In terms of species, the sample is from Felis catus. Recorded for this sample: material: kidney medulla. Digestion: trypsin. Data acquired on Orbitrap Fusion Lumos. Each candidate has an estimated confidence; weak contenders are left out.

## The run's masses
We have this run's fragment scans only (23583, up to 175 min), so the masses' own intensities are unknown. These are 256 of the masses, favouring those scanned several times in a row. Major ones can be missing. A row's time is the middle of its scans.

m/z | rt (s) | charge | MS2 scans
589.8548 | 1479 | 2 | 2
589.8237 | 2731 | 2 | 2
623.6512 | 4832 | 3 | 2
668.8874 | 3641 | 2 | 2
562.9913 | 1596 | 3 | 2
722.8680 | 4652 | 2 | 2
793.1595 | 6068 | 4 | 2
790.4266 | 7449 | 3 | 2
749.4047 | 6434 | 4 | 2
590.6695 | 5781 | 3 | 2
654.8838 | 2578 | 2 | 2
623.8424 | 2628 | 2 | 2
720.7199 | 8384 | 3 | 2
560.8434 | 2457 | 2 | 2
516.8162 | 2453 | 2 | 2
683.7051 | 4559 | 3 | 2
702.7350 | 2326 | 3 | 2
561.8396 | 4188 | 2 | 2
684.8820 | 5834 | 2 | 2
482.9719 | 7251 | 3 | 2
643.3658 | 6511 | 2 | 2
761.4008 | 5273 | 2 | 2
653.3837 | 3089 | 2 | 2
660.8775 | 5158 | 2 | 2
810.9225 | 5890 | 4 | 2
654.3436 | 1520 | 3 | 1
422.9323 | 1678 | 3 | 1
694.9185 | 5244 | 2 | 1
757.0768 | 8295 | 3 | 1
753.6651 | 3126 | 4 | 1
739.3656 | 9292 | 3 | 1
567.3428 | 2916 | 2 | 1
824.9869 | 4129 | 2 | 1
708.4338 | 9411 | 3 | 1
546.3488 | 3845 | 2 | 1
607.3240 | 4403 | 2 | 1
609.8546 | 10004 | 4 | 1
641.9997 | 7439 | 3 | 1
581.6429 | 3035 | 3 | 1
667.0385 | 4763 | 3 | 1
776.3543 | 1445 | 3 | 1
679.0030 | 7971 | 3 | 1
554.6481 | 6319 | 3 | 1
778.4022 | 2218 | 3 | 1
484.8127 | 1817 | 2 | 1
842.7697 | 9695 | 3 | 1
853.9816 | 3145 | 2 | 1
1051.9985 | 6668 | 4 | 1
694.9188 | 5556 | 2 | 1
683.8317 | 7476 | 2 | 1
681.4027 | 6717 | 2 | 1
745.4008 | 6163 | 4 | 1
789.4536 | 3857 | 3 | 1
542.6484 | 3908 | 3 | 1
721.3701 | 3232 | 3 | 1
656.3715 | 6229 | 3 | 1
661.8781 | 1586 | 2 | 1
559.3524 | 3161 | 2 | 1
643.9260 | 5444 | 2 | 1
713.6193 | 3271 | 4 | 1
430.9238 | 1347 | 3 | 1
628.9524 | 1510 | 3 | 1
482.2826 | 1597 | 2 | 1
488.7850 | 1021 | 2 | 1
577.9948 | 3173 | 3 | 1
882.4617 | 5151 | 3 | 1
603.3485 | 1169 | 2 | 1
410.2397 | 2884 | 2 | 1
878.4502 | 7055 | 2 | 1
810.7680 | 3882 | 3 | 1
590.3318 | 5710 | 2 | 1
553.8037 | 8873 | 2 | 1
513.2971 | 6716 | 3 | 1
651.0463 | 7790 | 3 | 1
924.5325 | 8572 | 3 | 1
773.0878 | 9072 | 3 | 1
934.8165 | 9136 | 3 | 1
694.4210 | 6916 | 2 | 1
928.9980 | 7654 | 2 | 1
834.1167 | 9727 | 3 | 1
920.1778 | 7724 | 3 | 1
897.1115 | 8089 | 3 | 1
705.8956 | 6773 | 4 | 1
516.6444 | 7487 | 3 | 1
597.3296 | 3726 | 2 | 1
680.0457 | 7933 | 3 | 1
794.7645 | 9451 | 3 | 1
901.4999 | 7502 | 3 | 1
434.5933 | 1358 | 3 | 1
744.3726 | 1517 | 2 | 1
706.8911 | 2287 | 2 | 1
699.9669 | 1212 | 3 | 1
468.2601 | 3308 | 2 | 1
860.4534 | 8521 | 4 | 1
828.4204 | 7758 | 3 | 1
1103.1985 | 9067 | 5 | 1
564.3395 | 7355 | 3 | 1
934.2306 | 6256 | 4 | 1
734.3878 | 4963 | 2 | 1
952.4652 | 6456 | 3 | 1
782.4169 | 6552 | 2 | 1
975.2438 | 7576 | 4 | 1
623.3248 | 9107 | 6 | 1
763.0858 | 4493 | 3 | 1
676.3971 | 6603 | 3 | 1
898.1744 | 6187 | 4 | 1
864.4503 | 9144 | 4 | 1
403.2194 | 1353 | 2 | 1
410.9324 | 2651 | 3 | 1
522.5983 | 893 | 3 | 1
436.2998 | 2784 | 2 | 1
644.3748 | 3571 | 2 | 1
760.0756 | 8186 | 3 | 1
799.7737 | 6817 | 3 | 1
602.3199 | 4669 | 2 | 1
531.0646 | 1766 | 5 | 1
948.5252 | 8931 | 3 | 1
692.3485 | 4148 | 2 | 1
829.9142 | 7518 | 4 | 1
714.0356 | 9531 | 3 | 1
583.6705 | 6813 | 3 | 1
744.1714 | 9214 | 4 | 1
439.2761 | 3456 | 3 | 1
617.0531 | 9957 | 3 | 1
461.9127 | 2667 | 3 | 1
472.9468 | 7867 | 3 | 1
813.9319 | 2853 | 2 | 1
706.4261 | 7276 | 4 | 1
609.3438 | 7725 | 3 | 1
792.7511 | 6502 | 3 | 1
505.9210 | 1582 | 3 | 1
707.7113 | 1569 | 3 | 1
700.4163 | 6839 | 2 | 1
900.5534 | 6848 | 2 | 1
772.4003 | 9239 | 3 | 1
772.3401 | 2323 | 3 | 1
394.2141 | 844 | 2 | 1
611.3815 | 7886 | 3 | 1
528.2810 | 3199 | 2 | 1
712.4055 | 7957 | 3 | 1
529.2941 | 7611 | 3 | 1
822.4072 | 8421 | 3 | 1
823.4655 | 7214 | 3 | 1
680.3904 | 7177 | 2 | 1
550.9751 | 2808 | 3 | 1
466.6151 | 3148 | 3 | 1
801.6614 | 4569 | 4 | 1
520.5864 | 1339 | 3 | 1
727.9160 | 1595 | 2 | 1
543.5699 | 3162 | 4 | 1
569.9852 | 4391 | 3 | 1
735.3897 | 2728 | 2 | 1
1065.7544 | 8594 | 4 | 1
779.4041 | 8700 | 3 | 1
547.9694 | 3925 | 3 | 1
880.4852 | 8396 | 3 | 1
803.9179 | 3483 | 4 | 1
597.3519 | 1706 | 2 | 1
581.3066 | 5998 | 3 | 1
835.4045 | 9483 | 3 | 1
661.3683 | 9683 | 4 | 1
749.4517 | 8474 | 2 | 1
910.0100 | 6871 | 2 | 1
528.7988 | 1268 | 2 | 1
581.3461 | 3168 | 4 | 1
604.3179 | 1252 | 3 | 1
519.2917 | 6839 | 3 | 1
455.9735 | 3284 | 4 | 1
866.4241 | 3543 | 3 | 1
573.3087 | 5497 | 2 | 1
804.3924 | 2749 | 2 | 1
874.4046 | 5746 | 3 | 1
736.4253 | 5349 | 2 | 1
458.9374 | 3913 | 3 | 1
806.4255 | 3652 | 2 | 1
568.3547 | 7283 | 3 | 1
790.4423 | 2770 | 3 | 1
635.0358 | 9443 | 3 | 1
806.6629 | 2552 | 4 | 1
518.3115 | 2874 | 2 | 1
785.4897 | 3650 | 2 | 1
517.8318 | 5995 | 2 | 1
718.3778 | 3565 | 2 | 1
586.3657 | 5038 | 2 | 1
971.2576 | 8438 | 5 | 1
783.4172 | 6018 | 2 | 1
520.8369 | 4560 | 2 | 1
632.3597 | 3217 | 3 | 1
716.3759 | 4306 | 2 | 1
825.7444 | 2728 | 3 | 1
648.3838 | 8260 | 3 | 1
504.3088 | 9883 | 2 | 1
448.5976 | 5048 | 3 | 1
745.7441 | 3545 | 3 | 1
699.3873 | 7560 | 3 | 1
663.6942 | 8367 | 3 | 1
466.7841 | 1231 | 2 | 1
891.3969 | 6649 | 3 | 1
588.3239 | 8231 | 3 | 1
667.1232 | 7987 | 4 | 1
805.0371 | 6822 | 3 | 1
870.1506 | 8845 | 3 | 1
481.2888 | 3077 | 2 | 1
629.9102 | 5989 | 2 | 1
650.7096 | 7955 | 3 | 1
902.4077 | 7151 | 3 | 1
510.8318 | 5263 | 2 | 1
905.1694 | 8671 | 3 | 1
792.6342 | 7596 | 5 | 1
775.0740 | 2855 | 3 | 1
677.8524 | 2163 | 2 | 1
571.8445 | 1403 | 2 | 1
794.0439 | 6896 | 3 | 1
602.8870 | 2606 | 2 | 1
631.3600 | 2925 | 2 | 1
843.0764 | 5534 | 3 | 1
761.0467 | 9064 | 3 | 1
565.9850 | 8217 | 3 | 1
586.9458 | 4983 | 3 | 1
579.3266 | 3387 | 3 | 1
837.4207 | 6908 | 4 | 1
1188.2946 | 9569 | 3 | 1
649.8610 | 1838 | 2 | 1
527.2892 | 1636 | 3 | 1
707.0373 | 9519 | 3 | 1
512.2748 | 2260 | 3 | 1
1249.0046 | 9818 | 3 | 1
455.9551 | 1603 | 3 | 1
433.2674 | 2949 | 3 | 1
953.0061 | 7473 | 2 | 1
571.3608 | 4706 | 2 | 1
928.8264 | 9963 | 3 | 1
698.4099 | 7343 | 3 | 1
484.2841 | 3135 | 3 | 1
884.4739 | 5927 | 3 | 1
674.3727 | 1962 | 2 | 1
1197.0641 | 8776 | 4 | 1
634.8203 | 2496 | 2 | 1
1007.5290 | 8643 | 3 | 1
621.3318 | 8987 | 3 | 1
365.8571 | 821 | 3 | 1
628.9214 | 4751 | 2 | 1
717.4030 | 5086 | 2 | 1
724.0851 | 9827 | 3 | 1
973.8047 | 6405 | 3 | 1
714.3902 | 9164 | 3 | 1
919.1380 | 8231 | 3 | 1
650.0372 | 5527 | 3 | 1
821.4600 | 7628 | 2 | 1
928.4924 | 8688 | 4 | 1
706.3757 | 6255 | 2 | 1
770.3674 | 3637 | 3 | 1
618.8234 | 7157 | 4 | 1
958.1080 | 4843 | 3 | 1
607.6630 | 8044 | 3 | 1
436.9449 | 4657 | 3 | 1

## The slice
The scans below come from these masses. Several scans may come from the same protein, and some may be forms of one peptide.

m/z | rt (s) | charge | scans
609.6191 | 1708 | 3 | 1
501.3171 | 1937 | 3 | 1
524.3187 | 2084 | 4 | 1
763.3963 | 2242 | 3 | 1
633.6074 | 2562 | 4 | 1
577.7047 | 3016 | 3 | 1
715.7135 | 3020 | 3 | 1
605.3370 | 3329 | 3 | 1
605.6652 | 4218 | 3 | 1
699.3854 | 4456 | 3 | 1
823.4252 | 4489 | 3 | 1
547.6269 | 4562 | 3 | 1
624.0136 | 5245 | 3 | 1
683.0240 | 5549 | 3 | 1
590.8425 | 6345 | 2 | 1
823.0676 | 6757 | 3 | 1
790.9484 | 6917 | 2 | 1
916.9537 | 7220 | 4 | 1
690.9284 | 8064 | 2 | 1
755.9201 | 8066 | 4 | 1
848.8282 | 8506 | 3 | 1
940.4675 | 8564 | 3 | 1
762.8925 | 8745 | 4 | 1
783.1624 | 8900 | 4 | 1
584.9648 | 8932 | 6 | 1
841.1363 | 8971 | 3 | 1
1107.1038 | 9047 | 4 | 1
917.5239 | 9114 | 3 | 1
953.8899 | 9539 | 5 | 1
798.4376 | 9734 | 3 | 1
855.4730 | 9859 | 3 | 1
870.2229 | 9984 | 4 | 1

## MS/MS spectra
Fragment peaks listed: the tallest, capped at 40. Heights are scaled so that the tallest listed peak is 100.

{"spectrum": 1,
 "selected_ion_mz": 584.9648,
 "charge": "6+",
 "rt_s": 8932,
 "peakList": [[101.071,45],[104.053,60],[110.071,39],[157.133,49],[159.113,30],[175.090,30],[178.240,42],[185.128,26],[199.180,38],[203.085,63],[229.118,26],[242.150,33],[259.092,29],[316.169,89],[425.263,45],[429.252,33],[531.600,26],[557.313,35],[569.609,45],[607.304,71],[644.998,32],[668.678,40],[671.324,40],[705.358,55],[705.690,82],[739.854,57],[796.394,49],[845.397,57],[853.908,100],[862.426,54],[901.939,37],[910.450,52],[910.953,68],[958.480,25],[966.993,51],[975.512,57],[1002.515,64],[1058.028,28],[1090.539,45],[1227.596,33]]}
Sequences that fit:
#1 MALIQMGSVEEAIQALIDLHNHDLGENHHLR (confidence 99%)
Source protein: Polypyrimidine tract-binding protein 1 (PTBP1, A0ABI8A5M5)
Annotation: 101.071 imm. Q, 104.053 imm. M, 110.071 imm. H, 157.133 int(AL-CO), 175.090 a2, 185.128 int(AL), 203.085 b2, 229.118 int(VE), 242.150 int(IQ), 259.092 int(EE), 316.169 b3, 425.263 y3, 429.252 b4, 557.313 b5, 569.609 y14+++, 607.304 y15+++, 644.998 y16+++, 668.678 y17+++, 671.324 y11++, 739.854 y12++, 796.394 y13++, 845.397 y7-NH3, 853.908 y14++, 862.426 y7, 901.939 y15-NH3++, 910.450 y15++, 910.953 y15++ iso1, 958.480 y8-NH3, 966.993 y16++, 975.512 y8, 1002.515 y17++, 1058.028 y18-NH3++, 1090.539 y9, 1227.596 y10

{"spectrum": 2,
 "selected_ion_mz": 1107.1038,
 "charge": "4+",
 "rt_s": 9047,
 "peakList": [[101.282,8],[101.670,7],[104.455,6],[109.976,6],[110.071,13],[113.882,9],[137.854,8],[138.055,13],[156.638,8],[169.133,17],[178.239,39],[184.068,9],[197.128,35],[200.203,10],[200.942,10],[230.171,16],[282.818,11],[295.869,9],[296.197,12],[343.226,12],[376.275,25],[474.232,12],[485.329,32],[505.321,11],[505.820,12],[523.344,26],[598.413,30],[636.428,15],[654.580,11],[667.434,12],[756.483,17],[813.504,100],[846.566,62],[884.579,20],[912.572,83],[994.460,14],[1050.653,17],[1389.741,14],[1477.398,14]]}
Sequences that fit:
#1 [+229.1629]-AIAISAGVPVVPGTDAPITSLHEAHEFSNTYGFPIIFK[+229.1629] (confidence 90%)
Source protein: pyruvate carboxylase (PC, A0ABI8ASF2)
Annotation: 110.071 imm. H, 169.133 int(VP-CO), 197.128 int(VP), 230.171 intact tag, 296.197 int(VPV), 376.275 y1, 485.329 b3, 523.344 y2, 598.413 b4, 636.428 y3, 667.434 b5-H2O, 756.483 b6, 813.504 b7, 846.566 y5, 884.579 a8, 912.572 b8, 1050.653 y7

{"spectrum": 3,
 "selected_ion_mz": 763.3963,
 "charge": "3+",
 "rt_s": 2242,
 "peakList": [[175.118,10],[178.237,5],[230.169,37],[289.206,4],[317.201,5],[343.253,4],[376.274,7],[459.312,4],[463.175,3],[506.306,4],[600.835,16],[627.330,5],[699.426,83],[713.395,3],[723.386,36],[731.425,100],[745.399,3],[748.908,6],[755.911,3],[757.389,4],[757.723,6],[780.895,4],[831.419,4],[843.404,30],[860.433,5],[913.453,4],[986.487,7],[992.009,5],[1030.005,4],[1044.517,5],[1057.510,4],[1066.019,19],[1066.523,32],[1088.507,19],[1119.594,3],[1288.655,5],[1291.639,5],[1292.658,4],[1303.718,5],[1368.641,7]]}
Sequences that fit:
#1 [+229.1629]-SFYTDK[+229.1629]PQATQEQMR (confidence 99%)
Source protein: Alpha-1-acid glycoprotein (ORM1, A0ABI7WZE4)
Annotation: 175.118 y1, 230.169 intact tag, 289.206 a1, 317.201 b1, 600.835 b6++, 627.330 b3, 713.395 b8++, 723.386 y10++, 748.908 b9++, 757.389 prec-H2O+++, 757.723 prec-NH3+++, 780.895 y11++, 831.419 y12++, 843.404 b5, 986.487 y14++, 992.009 b13++, 1088.507 y9

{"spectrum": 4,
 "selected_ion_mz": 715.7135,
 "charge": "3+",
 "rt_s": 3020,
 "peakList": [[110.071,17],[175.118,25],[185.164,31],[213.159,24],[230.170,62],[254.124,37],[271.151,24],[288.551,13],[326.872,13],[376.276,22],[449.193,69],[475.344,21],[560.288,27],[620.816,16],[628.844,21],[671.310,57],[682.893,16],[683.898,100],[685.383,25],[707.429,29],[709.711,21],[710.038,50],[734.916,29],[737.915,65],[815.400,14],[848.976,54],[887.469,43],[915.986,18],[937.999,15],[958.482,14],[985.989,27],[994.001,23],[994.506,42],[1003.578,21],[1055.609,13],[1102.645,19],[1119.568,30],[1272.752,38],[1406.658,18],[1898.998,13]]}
Sequences that fit:
#1 NRTPSDVK[+229.1629]ELVLDNC[+57.0215]R (confidence 99%)
Source protein: Acidic leucine-rich nuclear phosphoprotein 32 family member (ANP32A, A0ABI7Z329)
Annotation: 175.118 y1, 185.164 int(LV-CO), 213.159 int(LV), 230.170 intact tag, 254.124 b2-NH3, 271.151 b2, 449.193 y3, 628.844 b9++, 671.310 b6, 685.383 b10++, 709.711 prec-H2O+++, 710.038 prec-NH3+++, 734.916 b11++, 737.915 y10++, 848.976 b13++, 887.469 y13++, 937.999 y14++

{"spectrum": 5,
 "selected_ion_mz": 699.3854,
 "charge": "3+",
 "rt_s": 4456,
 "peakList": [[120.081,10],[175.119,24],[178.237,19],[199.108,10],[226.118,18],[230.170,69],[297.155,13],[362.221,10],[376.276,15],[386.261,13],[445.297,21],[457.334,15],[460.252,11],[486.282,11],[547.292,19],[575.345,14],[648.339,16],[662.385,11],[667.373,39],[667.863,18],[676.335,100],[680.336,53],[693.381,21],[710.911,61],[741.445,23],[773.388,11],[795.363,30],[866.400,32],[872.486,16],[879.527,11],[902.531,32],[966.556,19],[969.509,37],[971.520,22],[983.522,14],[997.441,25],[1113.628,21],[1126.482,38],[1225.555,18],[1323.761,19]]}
Sequences that fit:
#1 [+229.1629]-STEEPPLFSSYK[+229.1629]PR (confidence 99%)
Source protein: Amine oxidase (AOC1, A0ABI7XRB1)
Annotation: 120.081 imm. F, 175.119 y1, 230.170 intact tag, 547.292 b3, 648.339 a4, 662.385 y9++, 676.335 b4, 693.381 prec-H2O+++, 710.911 y10++, 773.388 b5, 879.527 y5, 966.556 y6, 983.522 b7, 1113.628 y7, 1323.761 y9

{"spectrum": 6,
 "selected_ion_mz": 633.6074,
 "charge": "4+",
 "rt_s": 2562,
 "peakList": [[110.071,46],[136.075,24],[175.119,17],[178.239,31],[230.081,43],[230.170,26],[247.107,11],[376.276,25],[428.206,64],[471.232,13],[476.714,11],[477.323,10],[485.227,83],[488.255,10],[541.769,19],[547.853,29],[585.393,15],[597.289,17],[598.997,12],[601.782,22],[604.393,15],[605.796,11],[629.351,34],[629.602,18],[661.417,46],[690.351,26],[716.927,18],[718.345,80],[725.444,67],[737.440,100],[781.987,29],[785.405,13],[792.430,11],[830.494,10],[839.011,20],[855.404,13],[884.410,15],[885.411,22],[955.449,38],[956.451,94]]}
Sequences that fit:
#1 [+229.1629]-EETEHNLQNLK[+229.1629]PYTK[+229.1629] (confidence 99%)
Source protein: protein-tyrosine-phosphatase (PTPRC, A0ABI7W5B3)
Annotation: 110.071 imm. H, 136.075 imm. Y, 230.170 intact tag, 376.276 y1, 428.206 b5++, 476.714 b6-NH3++, 477.323 y2, 485.227 b6++, 488.255 b2, 541.769 b7++, 547.853 y5++, 585.393 int(NLK[+229.1629]), 597.289 b8-NH3++, 598.997 b11+++, 604.393 y6++, 605.796 b8++, 629.351 prec-NH3++++, 629.602 prec-NH3++++ iso1, 661.417 y7++, 690.351 a4, 716.927 y8-NH3++, 718.345 b4, 725.444 y8++, 737.440 y4, 781.987 y9++, 830.494 y10-NH3++, 839.011 y10++, 855.404 b5

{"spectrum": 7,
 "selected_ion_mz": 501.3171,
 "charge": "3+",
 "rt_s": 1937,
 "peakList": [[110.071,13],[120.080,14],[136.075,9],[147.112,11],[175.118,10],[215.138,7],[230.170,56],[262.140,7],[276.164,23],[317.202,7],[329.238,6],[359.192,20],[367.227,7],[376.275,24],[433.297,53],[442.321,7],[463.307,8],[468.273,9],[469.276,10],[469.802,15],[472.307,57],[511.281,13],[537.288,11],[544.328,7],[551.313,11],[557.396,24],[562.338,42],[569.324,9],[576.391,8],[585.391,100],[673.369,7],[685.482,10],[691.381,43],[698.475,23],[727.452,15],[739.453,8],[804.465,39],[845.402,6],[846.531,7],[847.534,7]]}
Sequences that fit:
#1 K[+229.1629]NIILEEGK[+229.1629] (confidence 95%)
Source protein: ADF-H domain-containing protein (MANF, A0ABI7ZQ15)
Annotation: 230.170 intact tag, 376.275 y1, 433.297 y2, 472.307 b2, 544.328 y3-H2O, 557.396 a3, 562.338 y3, 585.391 b3, 673.369 y4-H2O, 691.381 y4, 698.475 b4, 804.465 y5

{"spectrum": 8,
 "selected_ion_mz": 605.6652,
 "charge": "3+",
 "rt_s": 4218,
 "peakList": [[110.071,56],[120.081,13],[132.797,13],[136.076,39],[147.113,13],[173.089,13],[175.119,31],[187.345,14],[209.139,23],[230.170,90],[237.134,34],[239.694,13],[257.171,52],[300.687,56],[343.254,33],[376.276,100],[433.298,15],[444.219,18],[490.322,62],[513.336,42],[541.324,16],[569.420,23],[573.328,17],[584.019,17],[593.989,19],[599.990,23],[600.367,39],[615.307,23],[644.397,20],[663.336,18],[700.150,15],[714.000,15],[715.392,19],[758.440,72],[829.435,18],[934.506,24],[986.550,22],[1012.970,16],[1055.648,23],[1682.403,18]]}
Sequences that fit:
#1 [+229.1629]-IFPGNLDNN[+0.9840]SHK[+229.1629] (confidence 98%)
Source protein: Milk fat globule EGF and factor V/VIII domain containing (MFGE8, A0ABI7YUF9)
Annotation: 110.071 imm. H, 120.081 imm. F, 230.170 intact tag, 257.171 y2++, 300.687 y3++, 343.254 b1, 376.276 y1, 490.322 b2, 513.336 y2, 599.990 prec-NH3+++, 600.367 y3, 644.397 b4, 663.336 y10++, 715.392 y4, 758.440 b5, 829.435 y5, 986.550 b7

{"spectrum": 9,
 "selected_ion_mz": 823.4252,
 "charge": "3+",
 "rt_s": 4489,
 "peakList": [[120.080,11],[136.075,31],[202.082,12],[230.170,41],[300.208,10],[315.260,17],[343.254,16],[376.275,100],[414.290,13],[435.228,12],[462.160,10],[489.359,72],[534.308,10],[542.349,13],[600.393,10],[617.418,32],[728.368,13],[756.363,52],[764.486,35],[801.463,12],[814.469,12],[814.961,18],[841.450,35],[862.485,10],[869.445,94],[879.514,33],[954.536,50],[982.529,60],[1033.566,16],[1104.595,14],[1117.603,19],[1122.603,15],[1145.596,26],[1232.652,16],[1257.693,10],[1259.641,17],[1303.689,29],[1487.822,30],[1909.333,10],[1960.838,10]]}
Sequences that fit:
#1 TSRPENAIIYNSNEDFQIK[+229.1629] (confidence 99%)
Source protein: Transketolase (TKT, A0ABI7YVR3)
Annotation: 120.080 imm. F, 136.075 imm. Y, 202.082 int(NS), 230.170 intact tag, 376.275 y1, 435.228 b8++, 489.359 y2, 600.393 y3-NH3, 617.418 y3, 728.368 a7, 756.363 b7, 764.486 y4, 841.450 a8, 862.485 y5-NH3, 869.445 b8, 879.514 y5, 954.536 a9, 982.529 b9, 1104.595 y7-H2O, 1117.603 a10, 1122.603 y7, 1145.596 b10, 1259.641 b11

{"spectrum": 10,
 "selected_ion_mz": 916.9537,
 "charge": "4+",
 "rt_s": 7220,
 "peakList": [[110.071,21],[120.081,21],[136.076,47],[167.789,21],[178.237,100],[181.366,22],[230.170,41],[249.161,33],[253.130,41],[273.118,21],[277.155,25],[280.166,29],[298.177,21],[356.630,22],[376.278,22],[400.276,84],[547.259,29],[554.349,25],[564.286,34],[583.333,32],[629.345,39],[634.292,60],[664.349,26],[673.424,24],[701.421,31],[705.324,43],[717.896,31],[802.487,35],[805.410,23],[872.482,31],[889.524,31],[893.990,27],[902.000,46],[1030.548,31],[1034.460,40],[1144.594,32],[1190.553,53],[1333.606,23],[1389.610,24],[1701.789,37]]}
Sequences that fit:
#1 [+229.1629]-GIPGFGNTGNLSSAPVTYPSAGAQGVNNTASGNNSR with an M+1 precursor (confidence 90%)
Source protein: RNA helicase (DDX42, A0ABI7X8T2)
Annotation: 120.081 imm. F, 136.076 imm. Y, 230.170 intact tag, 273.118 int(GNT), 280.166 int(PVT-H2O), 298.177 int(PVT), 400.276 b2, 547.259 y5, 554.349 b4, 634.292 y6, 673.424 a5, 701.421 b5, 705.324 y7, 872.482 b7, 1030.548 b9, 1034.460 y10, 1144.594 b10, 1190.553 y12, 1701.789 y18

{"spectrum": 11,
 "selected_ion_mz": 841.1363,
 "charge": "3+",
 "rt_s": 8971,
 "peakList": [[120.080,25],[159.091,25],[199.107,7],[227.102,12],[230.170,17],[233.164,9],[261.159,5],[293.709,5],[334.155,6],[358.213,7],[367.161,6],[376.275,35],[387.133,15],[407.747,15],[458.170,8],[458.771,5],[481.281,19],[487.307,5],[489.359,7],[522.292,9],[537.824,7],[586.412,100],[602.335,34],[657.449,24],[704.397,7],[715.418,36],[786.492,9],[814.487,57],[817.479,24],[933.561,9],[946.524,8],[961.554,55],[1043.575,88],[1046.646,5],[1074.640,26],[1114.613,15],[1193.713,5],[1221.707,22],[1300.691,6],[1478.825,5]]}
Sequences that fit:
#1 K[+229.1629]EDLVFIFWAPEC[+57.0215]APLK[+229.1629] (confidence 95%)
Source protein: ADF-H domain-containing protein (MANF, A0ABI7ZQ15)
Annotation: 120.080 imm. F, 159.091 imm. W, 199.107 int(PE-CO), 227.102 int(PE), 230.170 intact tag, 233.164 int(FI-CO), 261.159 int(FI), 293.709 y3++, 334.155 int(FW), 358.213 b4++, 376.275 y1, 387.133 int(PEC[+57.0215]), 407.747 b5++, 458.170 int(APEC[+57.0215]), 481.281 b6++, 487.307 b2, 489.359 y2, 522.292 y7++, 537.824 b7++, 586.412 y3, 602.335 b3, 657.449 y4, 704.397 b9++, 715.418 b4, 786.492 a5, 814.487 b5, 817.479 y5, 933.561 a6, 946.524 y6, 961.554 b6, 1043.575 y7, 1046.646 a7, 1074.640 b7, 1114.613 y8, 1193.713 a8, 1221.707 b8, 1300.691 y9, 1478.825 b10

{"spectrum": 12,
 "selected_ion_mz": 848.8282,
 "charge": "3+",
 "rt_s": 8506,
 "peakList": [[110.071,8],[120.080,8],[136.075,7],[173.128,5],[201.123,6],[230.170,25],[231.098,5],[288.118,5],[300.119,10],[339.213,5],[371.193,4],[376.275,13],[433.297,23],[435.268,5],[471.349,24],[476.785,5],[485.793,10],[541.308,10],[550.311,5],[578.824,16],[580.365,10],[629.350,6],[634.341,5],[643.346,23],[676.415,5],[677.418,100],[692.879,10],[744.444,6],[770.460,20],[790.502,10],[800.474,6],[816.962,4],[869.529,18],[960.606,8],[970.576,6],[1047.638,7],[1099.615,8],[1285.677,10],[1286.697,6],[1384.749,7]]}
Sequences that fit:
#1 K[+229.1629]LPSDVTEGEVISLGLPFGK[+229.1629] (confidence 85%)
#2 [+229.1629]-KLPSDVTEGEVISLGLPFGK[+229.1629] (confidence 10%)
Localization is not certain.
Source protein: Polypyrimidine tract-binding protein 1 (PTBP1, A0ABI8A5M5)
Annotation under the best match: 120.080 imm. F, 173.128 int(VT-CO), 201.123 int(VT), 230.170 intact tag, 231.098 int(TE), 288.118 int(TEG), 300.119 int(PSD), 339.213 y4++, 376.275 y1, 433.297 y2, 435.268 b6++, 471.349 b2, 476.785 b7-H2O++, 485.793 b7++, 541.308 b8-H2O++, 550.311 b8++, 578.824 b9++, 580.365 y3, 634.341 b10-H2O++, 643.346 b10++, 677.418 y4, 692.879 b11++, 770.460 b5, 790.502 y5, 869.529 b6, 960.606 y7, 970.576 b7, 1047.638 y8, 1099.615 b8, 1285.677 b10, 1384.749 b11

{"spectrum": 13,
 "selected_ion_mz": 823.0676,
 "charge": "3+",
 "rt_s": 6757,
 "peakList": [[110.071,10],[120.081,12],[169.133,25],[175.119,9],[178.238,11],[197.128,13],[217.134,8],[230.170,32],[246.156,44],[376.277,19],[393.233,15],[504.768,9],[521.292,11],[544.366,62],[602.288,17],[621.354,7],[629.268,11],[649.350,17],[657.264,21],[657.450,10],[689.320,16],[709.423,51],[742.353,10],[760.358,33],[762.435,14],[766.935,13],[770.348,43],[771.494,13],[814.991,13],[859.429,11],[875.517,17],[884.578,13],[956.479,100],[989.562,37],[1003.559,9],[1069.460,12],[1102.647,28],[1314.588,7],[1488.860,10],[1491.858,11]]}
Sequences that fit: unknown

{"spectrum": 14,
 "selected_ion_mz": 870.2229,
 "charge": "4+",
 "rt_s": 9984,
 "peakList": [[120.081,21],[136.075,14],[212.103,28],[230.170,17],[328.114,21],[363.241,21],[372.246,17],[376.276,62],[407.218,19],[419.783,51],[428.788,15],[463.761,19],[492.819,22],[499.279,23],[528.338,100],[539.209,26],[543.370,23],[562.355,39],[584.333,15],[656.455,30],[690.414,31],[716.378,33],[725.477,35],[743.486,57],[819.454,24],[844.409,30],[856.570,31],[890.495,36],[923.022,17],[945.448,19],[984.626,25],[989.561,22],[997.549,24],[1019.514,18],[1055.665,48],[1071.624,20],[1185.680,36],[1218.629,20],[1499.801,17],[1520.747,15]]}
Sequences that fit:
#1 [+229.1629]-DLGGSGPLAIGLSVALGHLLAIDYTGC[+57.0215]GINPAR (confidence 90%)
Source protein: Aquaporin-1 (AQP1, A0ABI7XLC5)
Annotation: 136.075 imm. Y, 230.170 intact tag, 716.378 b6, 844.409 y8, 923.022 b18++, 945.448 y9, 997.549 b9, 1071.624 b21++, 1185.680 b23++, 1520.747 y14

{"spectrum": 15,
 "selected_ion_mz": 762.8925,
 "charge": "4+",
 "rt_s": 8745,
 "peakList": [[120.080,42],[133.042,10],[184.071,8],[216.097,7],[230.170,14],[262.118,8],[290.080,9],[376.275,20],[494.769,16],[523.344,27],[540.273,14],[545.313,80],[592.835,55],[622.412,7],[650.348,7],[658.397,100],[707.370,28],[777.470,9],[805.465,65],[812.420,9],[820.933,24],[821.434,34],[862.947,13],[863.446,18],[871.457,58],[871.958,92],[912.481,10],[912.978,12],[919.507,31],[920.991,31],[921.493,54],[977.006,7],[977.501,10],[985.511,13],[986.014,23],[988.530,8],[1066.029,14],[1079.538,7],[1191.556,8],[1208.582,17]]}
Sequences that fit:
#1 [+229.1629]-SLDLFNC[+57.0215]EVTNLNDYRENVFK[+229.1629] (confidence 99%)
Source protein: Acidic leucine-rich nuclear phosphoprotein 32 family member (ANP32A, A0ABI7Z329)
Annotation: 120.080 imm. F, 133.042 imm. C(cam), 216.097 int(TN), 230.170 intact tag, 262.118 int(FN), 290.080 int(C[+57.0215]E), 376.275 y1, 523.344 y2, 545.313 b3, 592.835 y7++, 622.412 y3, 650.348 y8++, 658.397 b4, 707.370 y9++, 777.470 a5, 805.465 b5, 812.420 y11-NH3++, 820.933 y11++, 821.434 y11++ iso1, 862.947 y12-NH3++, 863.446 y12-NH3++ iso1, 871.457 y12++, 871.958 y12++ iso1, 912.481 y13-NH3++, 912.978 y13-NH3++ iso1, 919.507 b6, 920.991 y13++, 921.493 y13++ iso1, 977.006 y14-NH3++, 977.501 y14-NH3++ iso1, 985.511 y14++, 986.014 y14++ iso1, 1079.538 b7, 1191.556 b8-NH3, 1208.582 b8

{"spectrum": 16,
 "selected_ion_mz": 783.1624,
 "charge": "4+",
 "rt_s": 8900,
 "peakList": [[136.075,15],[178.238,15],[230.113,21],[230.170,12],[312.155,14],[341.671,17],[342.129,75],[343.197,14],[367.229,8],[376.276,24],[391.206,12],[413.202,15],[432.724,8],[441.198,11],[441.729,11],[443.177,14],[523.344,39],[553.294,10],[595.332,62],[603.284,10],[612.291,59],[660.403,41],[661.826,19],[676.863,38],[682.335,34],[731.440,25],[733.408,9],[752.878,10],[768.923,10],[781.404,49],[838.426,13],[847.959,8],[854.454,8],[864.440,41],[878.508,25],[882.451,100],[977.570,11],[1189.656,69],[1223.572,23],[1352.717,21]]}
Sequences that fit:
#1 [+229.1629]-HGEEVTPEDVLSAAIYPDVFAHFK[+229.1629] (confidence 99%)
Source protein: pyruvate carboxylase (PC, A0ABI8ASF2)
Annotation: 136.075 imm. Y, 230.113 int(SAA), 230.170 intact tag, 312.155 int(PDV), 341.671 b4++, 342.129 int(PED), 343.197 int(LSAA), 367.229 b1, 376.276 y1, 391.206 b5++, 432.724 b6-H2O++, 441.198 int(PEDV), 441.729 b6++, 443.177 int(TPED), 523.344 y2, 553.294 b3, 595.332 y8++, 603.284 b9-H2O++, 612.291 b9++, 660.403 y3, 661.826 b10++, 676.863 y9++, 682.335 b4, 731.440 y4, 733.408 y10++, 752.878 b12-H2O++, 768.923 y11++, 781.404 b5, 847.959 y13++, 854.454 a6, 864.440 b6-H2O, 878.508 y5, 882.451 b6, 977.570 y6, 1189.656 y8, 1223.572 b9, 1352.717 y9

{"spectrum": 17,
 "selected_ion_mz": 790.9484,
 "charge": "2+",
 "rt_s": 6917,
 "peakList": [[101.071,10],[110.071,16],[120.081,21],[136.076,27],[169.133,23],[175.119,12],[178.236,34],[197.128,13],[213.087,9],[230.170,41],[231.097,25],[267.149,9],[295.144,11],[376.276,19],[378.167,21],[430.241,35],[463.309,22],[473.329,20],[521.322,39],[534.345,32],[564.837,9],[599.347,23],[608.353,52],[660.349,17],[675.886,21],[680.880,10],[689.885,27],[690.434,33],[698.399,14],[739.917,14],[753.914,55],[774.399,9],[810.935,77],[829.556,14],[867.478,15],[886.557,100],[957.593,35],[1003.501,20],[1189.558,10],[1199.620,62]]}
Sequences that fit:
#1 TEFFVAPVGVASK[+229.1629] (confidence 99%)
Source protein: Ladinin-1 (LAD1, A0ABI7W7U8)
Annotation: 120.081 imm. F, 213.087 b2-H2O, 230.170 intact tag, 231.097 b2, 376.276 y1, 378.167 b3, 463.309 y2, 534.345 y3, 690.434 y5, 886.557 y7, 957.593 y8

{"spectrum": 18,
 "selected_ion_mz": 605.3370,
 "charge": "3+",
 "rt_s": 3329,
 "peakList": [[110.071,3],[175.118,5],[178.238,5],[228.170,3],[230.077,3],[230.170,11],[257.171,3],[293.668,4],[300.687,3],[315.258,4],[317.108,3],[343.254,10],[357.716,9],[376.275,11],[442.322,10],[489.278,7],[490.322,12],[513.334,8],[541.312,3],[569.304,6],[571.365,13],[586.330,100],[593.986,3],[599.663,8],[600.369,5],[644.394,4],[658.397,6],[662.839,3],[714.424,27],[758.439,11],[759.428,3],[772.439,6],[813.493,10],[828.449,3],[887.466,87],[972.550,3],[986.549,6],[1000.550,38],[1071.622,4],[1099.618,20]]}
Relative to scan 8, this peptide measures about 0.98 Da lighter. Shared peaks include that scan's b4, b5, b7, y1, y2, y2++, y3 and y3++. Shifted by that mass, divided by the ion's charge: that scan's y5 to 828.449, y10++ to 662.839.
Sequences that fit:
#1 [+229.1629]-IFPGNLDNNSHK[+229.1629] (confidence 99%)
Source protein: Milk fat globule EGF and factor V/VIII domain containing (MFGE8, A0ABI7YUF9)
Annotation: 110.071 imm. H, 230.170 intact tag, 257.171 y2++, 300.687 y3++, 315.258 a1, 343.254 b1, 376.275 y1, 490.322 b2, 513.334 y2, 599.663 prec-NH3+++, 600.369 y3, 644.394 b4, 662.839 y10++, 758.439 b5, 828.449 y5, 986.549 b7

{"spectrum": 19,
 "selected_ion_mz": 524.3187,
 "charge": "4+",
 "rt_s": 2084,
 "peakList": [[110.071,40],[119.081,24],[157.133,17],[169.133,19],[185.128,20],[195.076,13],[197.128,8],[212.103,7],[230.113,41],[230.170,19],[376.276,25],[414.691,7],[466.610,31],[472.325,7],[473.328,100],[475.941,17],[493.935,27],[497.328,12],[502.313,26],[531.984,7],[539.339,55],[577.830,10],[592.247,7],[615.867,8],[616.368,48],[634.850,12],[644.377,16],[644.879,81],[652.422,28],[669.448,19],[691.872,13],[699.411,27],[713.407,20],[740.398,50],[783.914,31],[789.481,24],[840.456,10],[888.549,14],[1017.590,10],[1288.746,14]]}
Sequences that fit:
#1 [+229.1629]-K[+229.1629]ITSDLDGHPVPK[+229.1629] (confidence 99%)
Source protein: Transketolase (TKT, A0ABI7YVR3)
Annotation: 110.071 imm. H, 169.133 int(PV-CO), 197.128 int(PV), 230.170 intact tag, 376.276 y1, 473.328 y2, 475.941 b9+++, 502.313 b5++, 616.368 b7++, 644.879 b8++, 652.422 y4-NH3, 669.448 y4, 713.407 b9++, 789.481 y5-NH3, 1288.746 b8

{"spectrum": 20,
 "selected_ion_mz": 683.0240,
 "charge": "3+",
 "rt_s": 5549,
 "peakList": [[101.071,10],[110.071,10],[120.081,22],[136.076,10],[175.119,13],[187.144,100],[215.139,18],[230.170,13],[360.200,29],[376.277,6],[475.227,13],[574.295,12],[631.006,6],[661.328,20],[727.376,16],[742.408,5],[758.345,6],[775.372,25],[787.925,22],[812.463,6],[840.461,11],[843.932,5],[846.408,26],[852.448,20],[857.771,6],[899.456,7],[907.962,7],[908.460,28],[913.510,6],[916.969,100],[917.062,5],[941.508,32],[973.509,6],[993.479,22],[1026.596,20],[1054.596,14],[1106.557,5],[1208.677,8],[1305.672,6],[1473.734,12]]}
Sequences that fit:
#1 TIEELRAQIFANSVDNAR (confidence 99%)
Source protein: IF rod domain-containing protein (KRT18, A0ABI8AM73)
Annotation: 101.071 imm. Q, 120.081 imm. F, 175.119 y1, 187.144 a2, 215.139 b2, 360.200 y3, 475.227 y4, 574.295 y5, 661.328 y6, 742.408 b6, 758.345 y7-NH3, 775.372 y7, 787.925 y14++, 843.932 y15-NH3++, 846.408 y8, 852.448 y15++, 907.962 y16-H2O++, 908.460 y16-NH3++, 913.510 a8, 916.969 y16++, 941.508 b8, 973.509 y17++, 993.479 y9, 1026.596 a9, 1054.596 b9, 1106.557 y10

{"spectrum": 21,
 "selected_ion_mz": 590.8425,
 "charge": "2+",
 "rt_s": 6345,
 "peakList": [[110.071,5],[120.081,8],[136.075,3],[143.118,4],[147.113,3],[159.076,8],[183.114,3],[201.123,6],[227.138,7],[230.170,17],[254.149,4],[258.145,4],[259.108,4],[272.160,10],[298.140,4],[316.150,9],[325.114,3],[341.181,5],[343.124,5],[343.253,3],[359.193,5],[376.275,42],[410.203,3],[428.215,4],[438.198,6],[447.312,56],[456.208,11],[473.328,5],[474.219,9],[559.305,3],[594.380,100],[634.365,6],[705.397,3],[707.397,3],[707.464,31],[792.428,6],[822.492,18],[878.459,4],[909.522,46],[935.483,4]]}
Sequences that fit:
#1 TGISDIFAK[+229.1629] (confidence 99%)
Source protein: Nucleolin (NCL, A0ABI7ZIZ4)
Annotation: 120.081 imm. F, 159.076 b2, 183.114 int(IS-H2O), 201.123 int(IS), 230.170 intact tag, 254.149 b3-H2O, 258.145 int(GIS), 272.160 b3, 298.140 int(ISD-H2O), 316.150 int(ISD), 341.181 b4-H2O, 359.193 b4, 376.275 y1, 447.312 y2, 456.208 b5-H2O, 474.219 b5, 594.380 y3, 707.464 y4, 822.492 y5, 909.522 y6

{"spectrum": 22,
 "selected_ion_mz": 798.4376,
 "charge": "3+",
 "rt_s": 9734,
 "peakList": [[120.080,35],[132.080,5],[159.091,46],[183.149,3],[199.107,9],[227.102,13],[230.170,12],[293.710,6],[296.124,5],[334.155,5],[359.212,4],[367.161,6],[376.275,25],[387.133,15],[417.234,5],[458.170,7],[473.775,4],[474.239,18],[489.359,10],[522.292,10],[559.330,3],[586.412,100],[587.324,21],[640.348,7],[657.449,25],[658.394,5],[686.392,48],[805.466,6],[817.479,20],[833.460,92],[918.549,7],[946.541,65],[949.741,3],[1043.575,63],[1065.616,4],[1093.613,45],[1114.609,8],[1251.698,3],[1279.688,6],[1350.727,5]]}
Relative to scan 11, this peptide measures about 128.10 Da lighter. Recurring here: that scan's y2, y3, y3++, y4, y5, y7, y7++ and y8. Moved by the same mass: that scan's b2 to 359.212 (b1 here), b3 to 474.239 (b2 here), b4 to 587.324 (b3 here), b5 to 686.392 (b4 here), b6 to 833.460 (b5 here).
Sequences that fit:
#1 [+229.1629]-EDLVFIFWAPEC[+57.0215]APLK[+229.1629] (confidence 99%)
Source protein: ADF-H domain-containing protein (MANF, A0ABI7ZQ15)
Annotation: 120.080 imm. F, 159.091 imm. W, 199.107 int(PE-CO), 227.102 int(PE), 230.170 intact tag, 293.710 y3++, 334.155 int(FW), 359.212 b1, 376.275 y1, 387.133 int(PEC[+57.0215]), 458.170 int(APEC[+57.0215]), 474.239 b2, 489.359 y2, 522.292 y7++, 559.330 a3, 586.412 y3, 587.324 b3, 657.449 y4, 658.394 a4, 686.392 b4, 805.466 a5, 817.479 y5, 833.460 b5, 918.549 a6, 946.541 b6, 1043.575 y7, 1065.616 a7, 1093.613 b7, 1114.609 y8, 1251.698 a8, 1279.688 b8, 1350.727 b9

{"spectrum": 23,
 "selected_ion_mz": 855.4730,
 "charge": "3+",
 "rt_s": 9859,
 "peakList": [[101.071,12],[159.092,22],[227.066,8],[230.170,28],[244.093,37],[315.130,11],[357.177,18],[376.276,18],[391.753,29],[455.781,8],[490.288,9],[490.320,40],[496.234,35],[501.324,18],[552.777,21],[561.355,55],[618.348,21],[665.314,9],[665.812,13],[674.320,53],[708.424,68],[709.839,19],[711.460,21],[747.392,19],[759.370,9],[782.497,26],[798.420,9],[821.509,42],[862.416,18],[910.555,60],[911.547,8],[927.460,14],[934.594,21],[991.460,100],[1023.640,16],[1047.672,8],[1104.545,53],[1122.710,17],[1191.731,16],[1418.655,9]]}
Sequences that fit:
#1 [+229.1629]-M[+15.9949]LQEDELQDAVLLLFANK[+229.1629] (confidence 99%)
Source protein: ADP-ribosylation factor (A0ABI7ZT40)
Annotation: 101.071 imm. Q, 230.170 intact tag, 244.093 int(QD), 315.130 int(QDA), 357.177 int(LQD), 376.276 y1, 490.288 b2, 490.320 y2, 561.355 y3, 618.348 b3, 708.424 y4, 747.392 b4, 798.420 b5-CH4SO, 821.509 y5, 862.416 b5, 927.460 b6-CH4SO, 934.594 y6, 991.460 b6, 1047.672 y7, 1104.545 b7, 1418.655 b10

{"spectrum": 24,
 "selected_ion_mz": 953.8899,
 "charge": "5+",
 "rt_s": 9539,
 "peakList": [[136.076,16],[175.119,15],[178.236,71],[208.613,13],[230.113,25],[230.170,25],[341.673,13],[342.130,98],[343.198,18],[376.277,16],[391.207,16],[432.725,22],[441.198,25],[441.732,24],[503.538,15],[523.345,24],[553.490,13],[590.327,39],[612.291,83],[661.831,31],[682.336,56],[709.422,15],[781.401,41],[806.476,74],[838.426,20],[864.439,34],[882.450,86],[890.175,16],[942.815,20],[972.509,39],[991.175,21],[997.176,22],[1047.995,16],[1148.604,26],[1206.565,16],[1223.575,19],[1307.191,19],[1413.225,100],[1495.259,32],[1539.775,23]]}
Compared with scan 16, the neutral mass is about 1635.79 Da heavier. Shared peaks include scan 16's b4++, b5, b5++, b6, b6++, b9, b9++ and b10++. Moved by the same mass, divided by the ion's charge: scan 16's y8++ to 1413.225 (y23++ here).
Sequences that fit:
#1 [+229.1629]-HGEEVTPEDVLSAAIYPDVFAHFK[+229.1629]DFTATFGPLDSLNTR (confidence 90%)
Source protein: pyruvate carboxylase (PC, A0ABI8ASF2)
Annotation: 136.076 imm. Y, 175.119 y1, 230.113 int(SAA), 230.170 intact tag, 341.673 b4++, 342.130 int(PED), 343.198 int(LSAA), 391.207 b5++, 432.725 b6-H2O++, 441.198 int(PEDV), 441.732 b6++, 590.327 y5, 612.291 b9++, 661.831 b10++, 682.336 b4, 781.401 b5, 864.439 b6-H2O, 882.450 b6, 972.509 y9, 1148.604 y18++, 1223.575 b9, 1307.191 y21++, 1413.225 y23++, 1539.775 y14

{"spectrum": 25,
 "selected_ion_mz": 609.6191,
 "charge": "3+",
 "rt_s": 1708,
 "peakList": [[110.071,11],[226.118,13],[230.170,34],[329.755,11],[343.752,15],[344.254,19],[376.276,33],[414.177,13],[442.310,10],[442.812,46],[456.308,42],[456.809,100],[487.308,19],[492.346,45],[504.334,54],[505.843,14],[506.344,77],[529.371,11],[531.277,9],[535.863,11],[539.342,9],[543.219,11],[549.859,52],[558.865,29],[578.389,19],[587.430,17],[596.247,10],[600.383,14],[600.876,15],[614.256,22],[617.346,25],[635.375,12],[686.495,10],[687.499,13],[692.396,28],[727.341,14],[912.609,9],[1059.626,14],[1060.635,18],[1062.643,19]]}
Sequences that fit:
#1 EFHEAITC[+57.0215]M[+15.9949]GMQK[+229.1629] (confidence 99%)
Source protein: Alpha-1-acid glycoprotein (ORM1, A0ABI7WZE4)
Annotation: 110.071 imm. H, 230.170 intact tag, 376.276 y1, 414.177 b3, 487.308 y2-NH3, 504.334 y2, 543.219 b4, 596.247 b5-H2O, 614.256 b5, 635.375 y3, 692.396 y4, 727.341 b6

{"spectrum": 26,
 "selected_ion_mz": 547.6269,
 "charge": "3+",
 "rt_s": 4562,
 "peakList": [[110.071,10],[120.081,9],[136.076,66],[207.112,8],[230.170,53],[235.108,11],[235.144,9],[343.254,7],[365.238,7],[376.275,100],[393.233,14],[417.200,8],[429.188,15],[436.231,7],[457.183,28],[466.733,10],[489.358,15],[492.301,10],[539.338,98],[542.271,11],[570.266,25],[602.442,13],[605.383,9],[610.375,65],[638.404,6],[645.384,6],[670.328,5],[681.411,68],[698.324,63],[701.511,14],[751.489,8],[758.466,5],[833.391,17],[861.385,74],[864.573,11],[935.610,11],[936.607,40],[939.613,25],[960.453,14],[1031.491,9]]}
Sequences that fit:
#1 DFGHIQYVAAYK[+229.1629] (confidence 99%)
Source protein: Milk fat globule EGF and factor V/VIII domain containing (MFGE8, A0ABI7YUF9)
Annotation: 110.071 imm. H, 120.081 imm. F, 136.076 imm. Y, 230.170 intact tag, 235.108 a2, 376.275 y1, 429.188 a4, 436.231 int(GHIQ), 457.183 b4, 539.338 y2, 542.271 a5, 570.266 b5, 610.375 y3, 670.328 a6, 681.411 y4, 698.324 b6, 833.391 a7, 861.385 b7, 960.453 b8, 1031.491 b9

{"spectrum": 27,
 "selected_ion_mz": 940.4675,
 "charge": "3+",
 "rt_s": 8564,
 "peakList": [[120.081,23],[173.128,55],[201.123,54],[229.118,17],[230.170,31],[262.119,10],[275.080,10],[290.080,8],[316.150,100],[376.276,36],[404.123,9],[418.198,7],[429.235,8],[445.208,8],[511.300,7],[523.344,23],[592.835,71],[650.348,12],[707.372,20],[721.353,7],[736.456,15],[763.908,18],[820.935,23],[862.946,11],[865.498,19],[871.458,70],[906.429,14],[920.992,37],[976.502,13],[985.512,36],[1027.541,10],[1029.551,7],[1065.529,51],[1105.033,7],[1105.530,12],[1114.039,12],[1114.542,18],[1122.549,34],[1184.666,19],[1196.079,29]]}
Against scan 15, the neutral mass is about 229.16 Da lighter. The peaks in common include scan 15's y2, y7++, y8++, y9++, y11++, y12++, y13++ and y14++. Shifted by that mass: that scan's b3 to 316.150, b4 to 429.235.
Sequences that fit:
#1 SLDLFNC[+57.0215]EVTNLNDYRENVFK[+229.1629] (confidence 99%)
Source protein: Acidic leucine-rich nuclear phosphoprotein 32 family member (ANP32A, A0ABI7Z329)
Annotation: 120.081 imm. F, 173.128 a2, 201.123 b2, 229.118 int(LD), 230.170 intact tag, 262.119 int(FN), 275.080 int(NC[+57.0215]), 290.080 int(C[+57.0215]E), 316.150 b3, 376.276 y1, 404.123 int(NC[+57.0215]E), 429.235 b4, 511.300 y6++, 523.344 y2, 592.835 y7++, 650.348 y8++, 707.372 y9++, 736.456 y4, 763.908 y10++, 820.935 y11++, 862.946 y12-NH3++, 865.498 y5, 871.458 y12++, 920.992 y13++, 976.502 y14-H2O++, 985.512 y14++, 1065.529 y15++, 1114.039 y16-NH3++, 1114.542 y16-NH3++ iso1, 1122.549 y16++, 1184.666 y7, 1196.079 y17++

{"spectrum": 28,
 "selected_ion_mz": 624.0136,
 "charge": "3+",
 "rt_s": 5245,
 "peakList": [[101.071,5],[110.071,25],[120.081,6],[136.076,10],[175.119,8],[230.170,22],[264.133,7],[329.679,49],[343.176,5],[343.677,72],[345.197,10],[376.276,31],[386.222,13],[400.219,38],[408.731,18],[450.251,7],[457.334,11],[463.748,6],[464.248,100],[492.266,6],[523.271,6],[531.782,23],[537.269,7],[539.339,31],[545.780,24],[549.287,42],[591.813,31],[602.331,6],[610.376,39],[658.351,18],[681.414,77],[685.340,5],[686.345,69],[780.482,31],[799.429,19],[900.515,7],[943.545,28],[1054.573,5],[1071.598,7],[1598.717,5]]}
Compared with scan 26, the neutral mass is about 229.16 Da heavier. The peaks in common include scan 26's y1, y2, y3 and y4. Moved by the same mass: that scan's b4 to 686.345, b5 to 799.429.
Sequences that fit:
#1 [+229.1629]-DFGHIQYVAAYK[+229.1629] (confidence 99%)
Source protein: Milk fat globule EGF and factor V/VIII domain containing (MFGE8, A0ABI7YUF9)
Annotation: 101.071 imm. Q, 110.071 imm. H, 120.081 imm. F, 136.076 imm. Y, 230.170 intact tag, 343.677 b4++, 345.197 b1, 376.276 y1, 400.219 b5++, 464.248 b6++, 492.266 b2, 537.269 b7-NH3++, 539.339 y2, 545.780 b7++, 549.287 b3, 610.376 y3, 658.351 a4, 681.414 y4, 686.345 b4, 780.482 y5, 799.429 b5, 943.545 y6, 1054.573 y7-NH3, 1071.598 y7

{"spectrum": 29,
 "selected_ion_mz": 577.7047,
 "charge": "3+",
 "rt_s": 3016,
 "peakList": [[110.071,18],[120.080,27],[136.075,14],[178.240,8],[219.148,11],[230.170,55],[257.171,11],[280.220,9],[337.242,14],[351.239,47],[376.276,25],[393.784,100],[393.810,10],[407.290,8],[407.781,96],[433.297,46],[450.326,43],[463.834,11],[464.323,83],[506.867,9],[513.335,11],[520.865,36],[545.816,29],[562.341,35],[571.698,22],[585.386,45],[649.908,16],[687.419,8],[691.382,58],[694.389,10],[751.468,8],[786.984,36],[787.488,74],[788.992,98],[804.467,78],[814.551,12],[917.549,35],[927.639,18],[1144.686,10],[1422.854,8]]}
Relative to scan 7, the neutral mass is about 229.16 Da heavier. Shared peaks include that scan's y1, y2, y3, y4 and y5. Shifted by that mass: that scan's b3 to 814.551, b4 to 927.639.
Sequences that fit:
#1 [+229.1629]-K[+229.1629]NIILEEGK[+229.1629] (confidence 99%)
Source protein: ADF-H domain-containing protein (MANF, A0ABI7ZQ15)
Annotation: 230.170 intact tag, 351.239 b2++, 376.276 y1, 407.781 b3++, 433.297 y2, 464.323 b4++, 520.865 b5++, 562.341 y3, 571.698 prec-H2O+++, 585.386 b6++, 649.908 b7++, 691.382 y4, 804.467 y5, 814.551 b3, 917.549 y6, 927.639 b4, 1144.686 y8

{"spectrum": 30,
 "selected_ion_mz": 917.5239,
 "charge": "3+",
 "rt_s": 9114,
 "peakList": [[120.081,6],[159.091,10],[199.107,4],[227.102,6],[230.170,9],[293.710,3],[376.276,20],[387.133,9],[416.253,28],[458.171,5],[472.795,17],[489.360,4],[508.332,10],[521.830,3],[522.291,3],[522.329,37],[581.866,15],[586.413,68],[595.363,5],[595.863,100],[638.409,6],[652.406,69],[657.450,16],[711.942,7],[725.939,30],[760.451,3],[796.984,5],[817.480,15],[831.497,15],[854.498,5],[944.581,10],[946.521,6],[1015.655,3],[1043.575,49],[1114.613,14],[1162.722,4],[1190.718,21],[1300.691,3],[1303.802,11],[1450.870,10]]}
Compared with scan 11, this peptide measures about 229.16 Da heavier. Shared peaks include scan 11's y3++, y4, y5, y6, y7, y7++, y8 and y9. Moved by the same mass, divided by the ion's charge: that scan's b3 to 831.497, b4 to 944.581, b4++ to 472.795, b5++ to 522.329, b6 to 1190.718.
Sequences that fit:
#1 [+229.1629]-K[+229.1629]EDLVFIFWAPEC[+57.0215]APLK[+229.1629] (confidence 99%)
Source protein: ADF-H domain-containing protein (MANF, A0ABI7ZQ15)
Annotation: 120.081 imm. F, 159.091 imm. W, 199.107 int(PE-CO), 227.102 int(PE), 230.170 intact tag, 293.710 y3++, 376.276 y1, 387.133 int(PEC[+57.0215]), 416.253 b3++, 458.171 int(APEC[+57.0215]), 472.795 b4++, 489.360 y2, 522.291 y7++, 522.329 b5++, 586.413 y3, 595.863 b6++, 652.406 b7++, 657.450 y4, 725.939 b8++, 817.480 y5, 831.497 b3, 854.498 b10++, 944.581 b4, 946.521 y6, 1043.575 y7, 1114.613 y8, 1162.722 a6, 1190.718 b6, 1300.691 y9, 1303.802 b7, 1450.870 b8

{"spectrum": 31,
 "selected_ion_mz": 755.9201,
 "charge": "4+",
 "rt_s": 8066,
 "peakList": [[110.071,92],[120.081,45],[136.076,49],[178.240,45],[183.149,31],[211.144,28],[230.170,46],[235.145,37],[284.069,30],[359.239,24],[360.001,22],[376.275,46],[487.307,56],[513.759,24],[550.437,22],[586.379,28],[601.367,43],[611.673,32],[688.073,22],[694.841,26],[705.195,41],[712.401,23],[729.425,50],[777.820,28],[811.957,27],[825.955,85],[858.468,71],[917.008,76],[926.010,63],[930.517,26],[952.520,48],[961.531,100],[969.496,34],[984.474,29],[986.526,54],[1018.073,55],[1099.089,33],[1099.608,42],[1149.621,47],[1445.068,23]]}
Sequences that fit:
#1 [+229.1629]-SGLVHTVALREEELSALQEQLELAR (confidence 99%)
Source protein: Huntingtin interacting protein 1 (HIP1, A0ABI7WAI4)
Annotation: 110.071 imm. H, 230.170 intact tag, 359.239 y3, 487.307 b3, 586.379 b4, 601.367 y5, 712.401 y6-NH3, 729.425 y6, 825.955 b13++, 858.468 y7, 917.008 b15-H2O++, 926.010 b15++, 952.520 b16-H2O++, 961.531 b16++, 969.496 y8-NH3, 986.526 y8, 1018.073 b17++, 1099.089 y19++, 1099.608 y9, 1149.621 y20++

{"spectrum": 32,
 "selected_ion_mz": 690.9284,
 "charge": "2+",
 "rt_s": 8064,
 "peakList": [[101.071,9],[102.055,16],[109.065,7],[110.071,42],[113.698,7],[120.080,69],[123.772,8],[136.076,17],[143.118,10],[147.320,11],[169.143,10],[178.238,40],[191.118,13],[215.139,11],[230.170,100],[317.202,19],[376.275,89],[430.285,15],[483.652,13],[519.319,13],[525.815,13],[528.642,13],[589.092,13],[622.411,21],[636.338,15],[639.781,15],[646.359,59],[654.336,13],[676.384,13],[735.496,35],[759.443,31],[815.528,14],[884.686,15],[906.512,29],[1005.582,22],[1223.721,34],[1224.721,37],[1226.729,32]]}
Sequences that fit:
#1 [+229.1629]-SLTDLFVK[+229.1629] (confidence 99%)
Source protein: tRNA nucleotidyl transferase 1 (TRNT1, A0ABI7W1L8)
Annotation: 120.080 imm. F, 215.139 int(LT), 230.170 intact tag, 317.202 b1, 376.275 y1, 430.285 b2, 622.411 y3, 646.359 b4, 735.496 y4, 759.443 b5, 906.512 b6, 1005.582 b7

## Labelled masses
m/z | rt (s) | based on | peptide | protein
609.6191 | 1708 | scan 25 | EFHEAITC[+57.0215]M[+15.9949]GMQK[+229.1629] | ORM1
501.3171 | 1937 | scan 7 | K[+229.1629]NIILEEGK[+229.1629] | MANF
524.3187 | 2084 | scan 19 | [+229.1629]-K[+229.1629]ITSDLDGHPVPK[+229.1629] | TKT
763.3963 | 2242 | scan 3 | [+229.1629]-SFYTDK[+229.1629]PQATQEQMR | ORM1
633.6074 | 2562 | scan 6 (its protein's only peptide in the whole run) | [+229.1629]-EETEHNLQNLK[+229.1629]PYTK[+229.1629] | PTPRC (rests on one peptide)
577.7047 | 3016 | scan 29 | [+229.1629]-K[+229.1629]NIILEEGK[+229.1629] | MANF
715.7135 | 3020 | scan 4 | NRTPSDVK[+229.1629]ELVLDNC[+57.0215]R | ANP32A
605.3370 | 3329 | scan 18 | [+229.1629]-IFPGNLDNNSHK[+229.1629] | MFGE8
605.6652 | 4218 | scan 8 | [+229.1629]-IFPGNLDNN[+0.9840]SHK[+229.1629] | MFGE8
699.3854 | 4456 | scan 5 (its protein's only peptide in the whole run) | [+229.1629]-STEEPPLFSSYK[+229.1629]PR | AOC1 (rests on one peptide)
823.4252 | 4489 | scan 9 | TSRPENAIIYNSNEDFQIK[+229.1629] | TKT
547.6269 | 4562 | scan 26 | DFGHIQYVAAYK[+229.1629] | MFGE8
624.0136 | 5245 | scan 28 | [+229.1629]-DFGHIQYVAAYK[+229.1629] | MFGE8
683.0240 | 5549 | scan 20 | TIEELRAQIFANSVDNAR | KRT18
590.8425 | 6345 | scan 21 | TGISDIFAK[+229.1629] | NCL
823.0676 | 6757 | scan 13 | not assigned | -
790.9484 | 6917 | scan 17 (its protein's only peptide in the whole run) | TEFFVAPVGVASK[+229.1629] | LAD1 (rests on one peptide)
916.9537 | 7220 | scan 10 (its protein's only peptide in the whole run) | [+229.1629]-GIPGFGNTGNLSSAPVTYPSAGAQGVNNTASGNNSR with an M+1 precursor | DDX42 (rests on one peptide)
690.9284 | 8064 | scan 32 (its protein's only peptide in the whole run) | [+229.1629]-SLTDLFVK[+229.1629] | TRNT1 (rests on one peptide)
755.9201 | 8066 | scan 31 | [+229.1629]-SGLVHTVALREEELSALQEQLELAR | HIP1
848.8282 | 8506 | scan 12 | K[+229.1629]LPSDVTEGEVISLGLPFGK[+229.1629] (site uncertain) | PTBP1
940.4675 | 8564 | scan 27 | SLDLFNC[+57.0215]EVTNLNDYRENVFK[+229.1629] | ANP32A
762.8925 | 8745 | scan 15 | [+229.1629]-SLDLFNC[+57.0215]EVTNLNDYRENVFK[+229.1629] | ANP32A
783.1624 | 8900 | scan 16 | [+229.1629]-HGEEVTPEDVLSAAIYPDVFAHFK[+229.1629] | pyruvate carboxylase (A0ABI8ASF2)
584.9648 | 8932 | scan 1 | MALIQMGSVEEAIQALIDLHNHDLGENHHLR | PTBP1
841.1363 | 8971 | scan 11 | K[+229.1629]EDLVFIFWAPEC[+57.0215]APLK[+229.1629] | MANF
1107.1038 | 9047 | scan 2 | [+229.1629]-AIAISAGVPVVPGTDAPITSLHEAHEFSNTYGFPIIFK[+229.1629] | pyruvate carboxylase (A0ABI8ASF2)
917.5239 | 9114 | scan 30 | [+229.1629]-K[+229.1629]EDLVFIFWAPEC[+57.0215]APLK[+229.1629] | MANF
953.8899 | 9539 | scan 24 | [+229.1629]-HGEEVTPEDVLSAAIYPDVFAHFK[+229.1629]DFTATFGPLDSLNTR | pyruvate carboxylase (A0ABI8ASF2)
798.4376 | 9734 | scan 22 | [+229.1629]-EDLVFIFWAPEC[+57.0215]APLK[+229.1629] | MANF
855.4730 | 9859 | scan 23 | [+229.1629]-M[+15.9949]LQEDELQDAVLLLFANK[+229.1629] | ADP-ribosylation factor (A0ABI7ZT40)
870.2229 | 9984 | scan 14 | [+229.1629]-DLGGSGPLAIGLSVALGHLLAIDYTGC[+57.0215]GINPAR | AQP1

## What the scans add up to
- Scans 1 and 12: 2 peptides of Polypyrimidine tract-binding protein 1 (PTBP1, A0ABI8A5M5). These scans cover residues 65-84 and 519-549 of its 557 residues.
- Scans 2, 16 and 24: 3 peptides of pyruvate carboxylase (PC, A0ABI8ASF2). These scans cover residues 222-259 and 1063-1101 of its 1243 residues.
- Scans 3 and 25: 2 peptides of Alpha-1-acid glycoprotein (ORM1, A0ABI7WZE4). These scans cover residues 143-170 of its 201 residues.
- Scans 4, 15 and 27: 2 peptides of Acidic leucine-rich nuclear phosphoprotein 32 family member (ANP32A, A0ABI7Z329). These scans cover residues 13-28 and 117-137 of its 257 residues.
- Scans 7, 11, 22, 29 and 30: 3 peptides of ADF-H domain-containing protein (MANF, A0ABI7ZQ15). These scans cover residues 89-97 and 140-156 of its 210 residues.
- Scans 8, 18, 26 and 28: 2 peptides of Milk fat globule EGF and factor V/VIII domain containing (MFGE8, A0ABI7YUF9). These scans cover residues 344-355 and 378-389 of its 422 residues.
- Scans 9 and 19: 2 peptides of Transketolase (TKT, A0ABI7YVR3). These scans cover residues 102-114 and 535-553 of its 686 residues.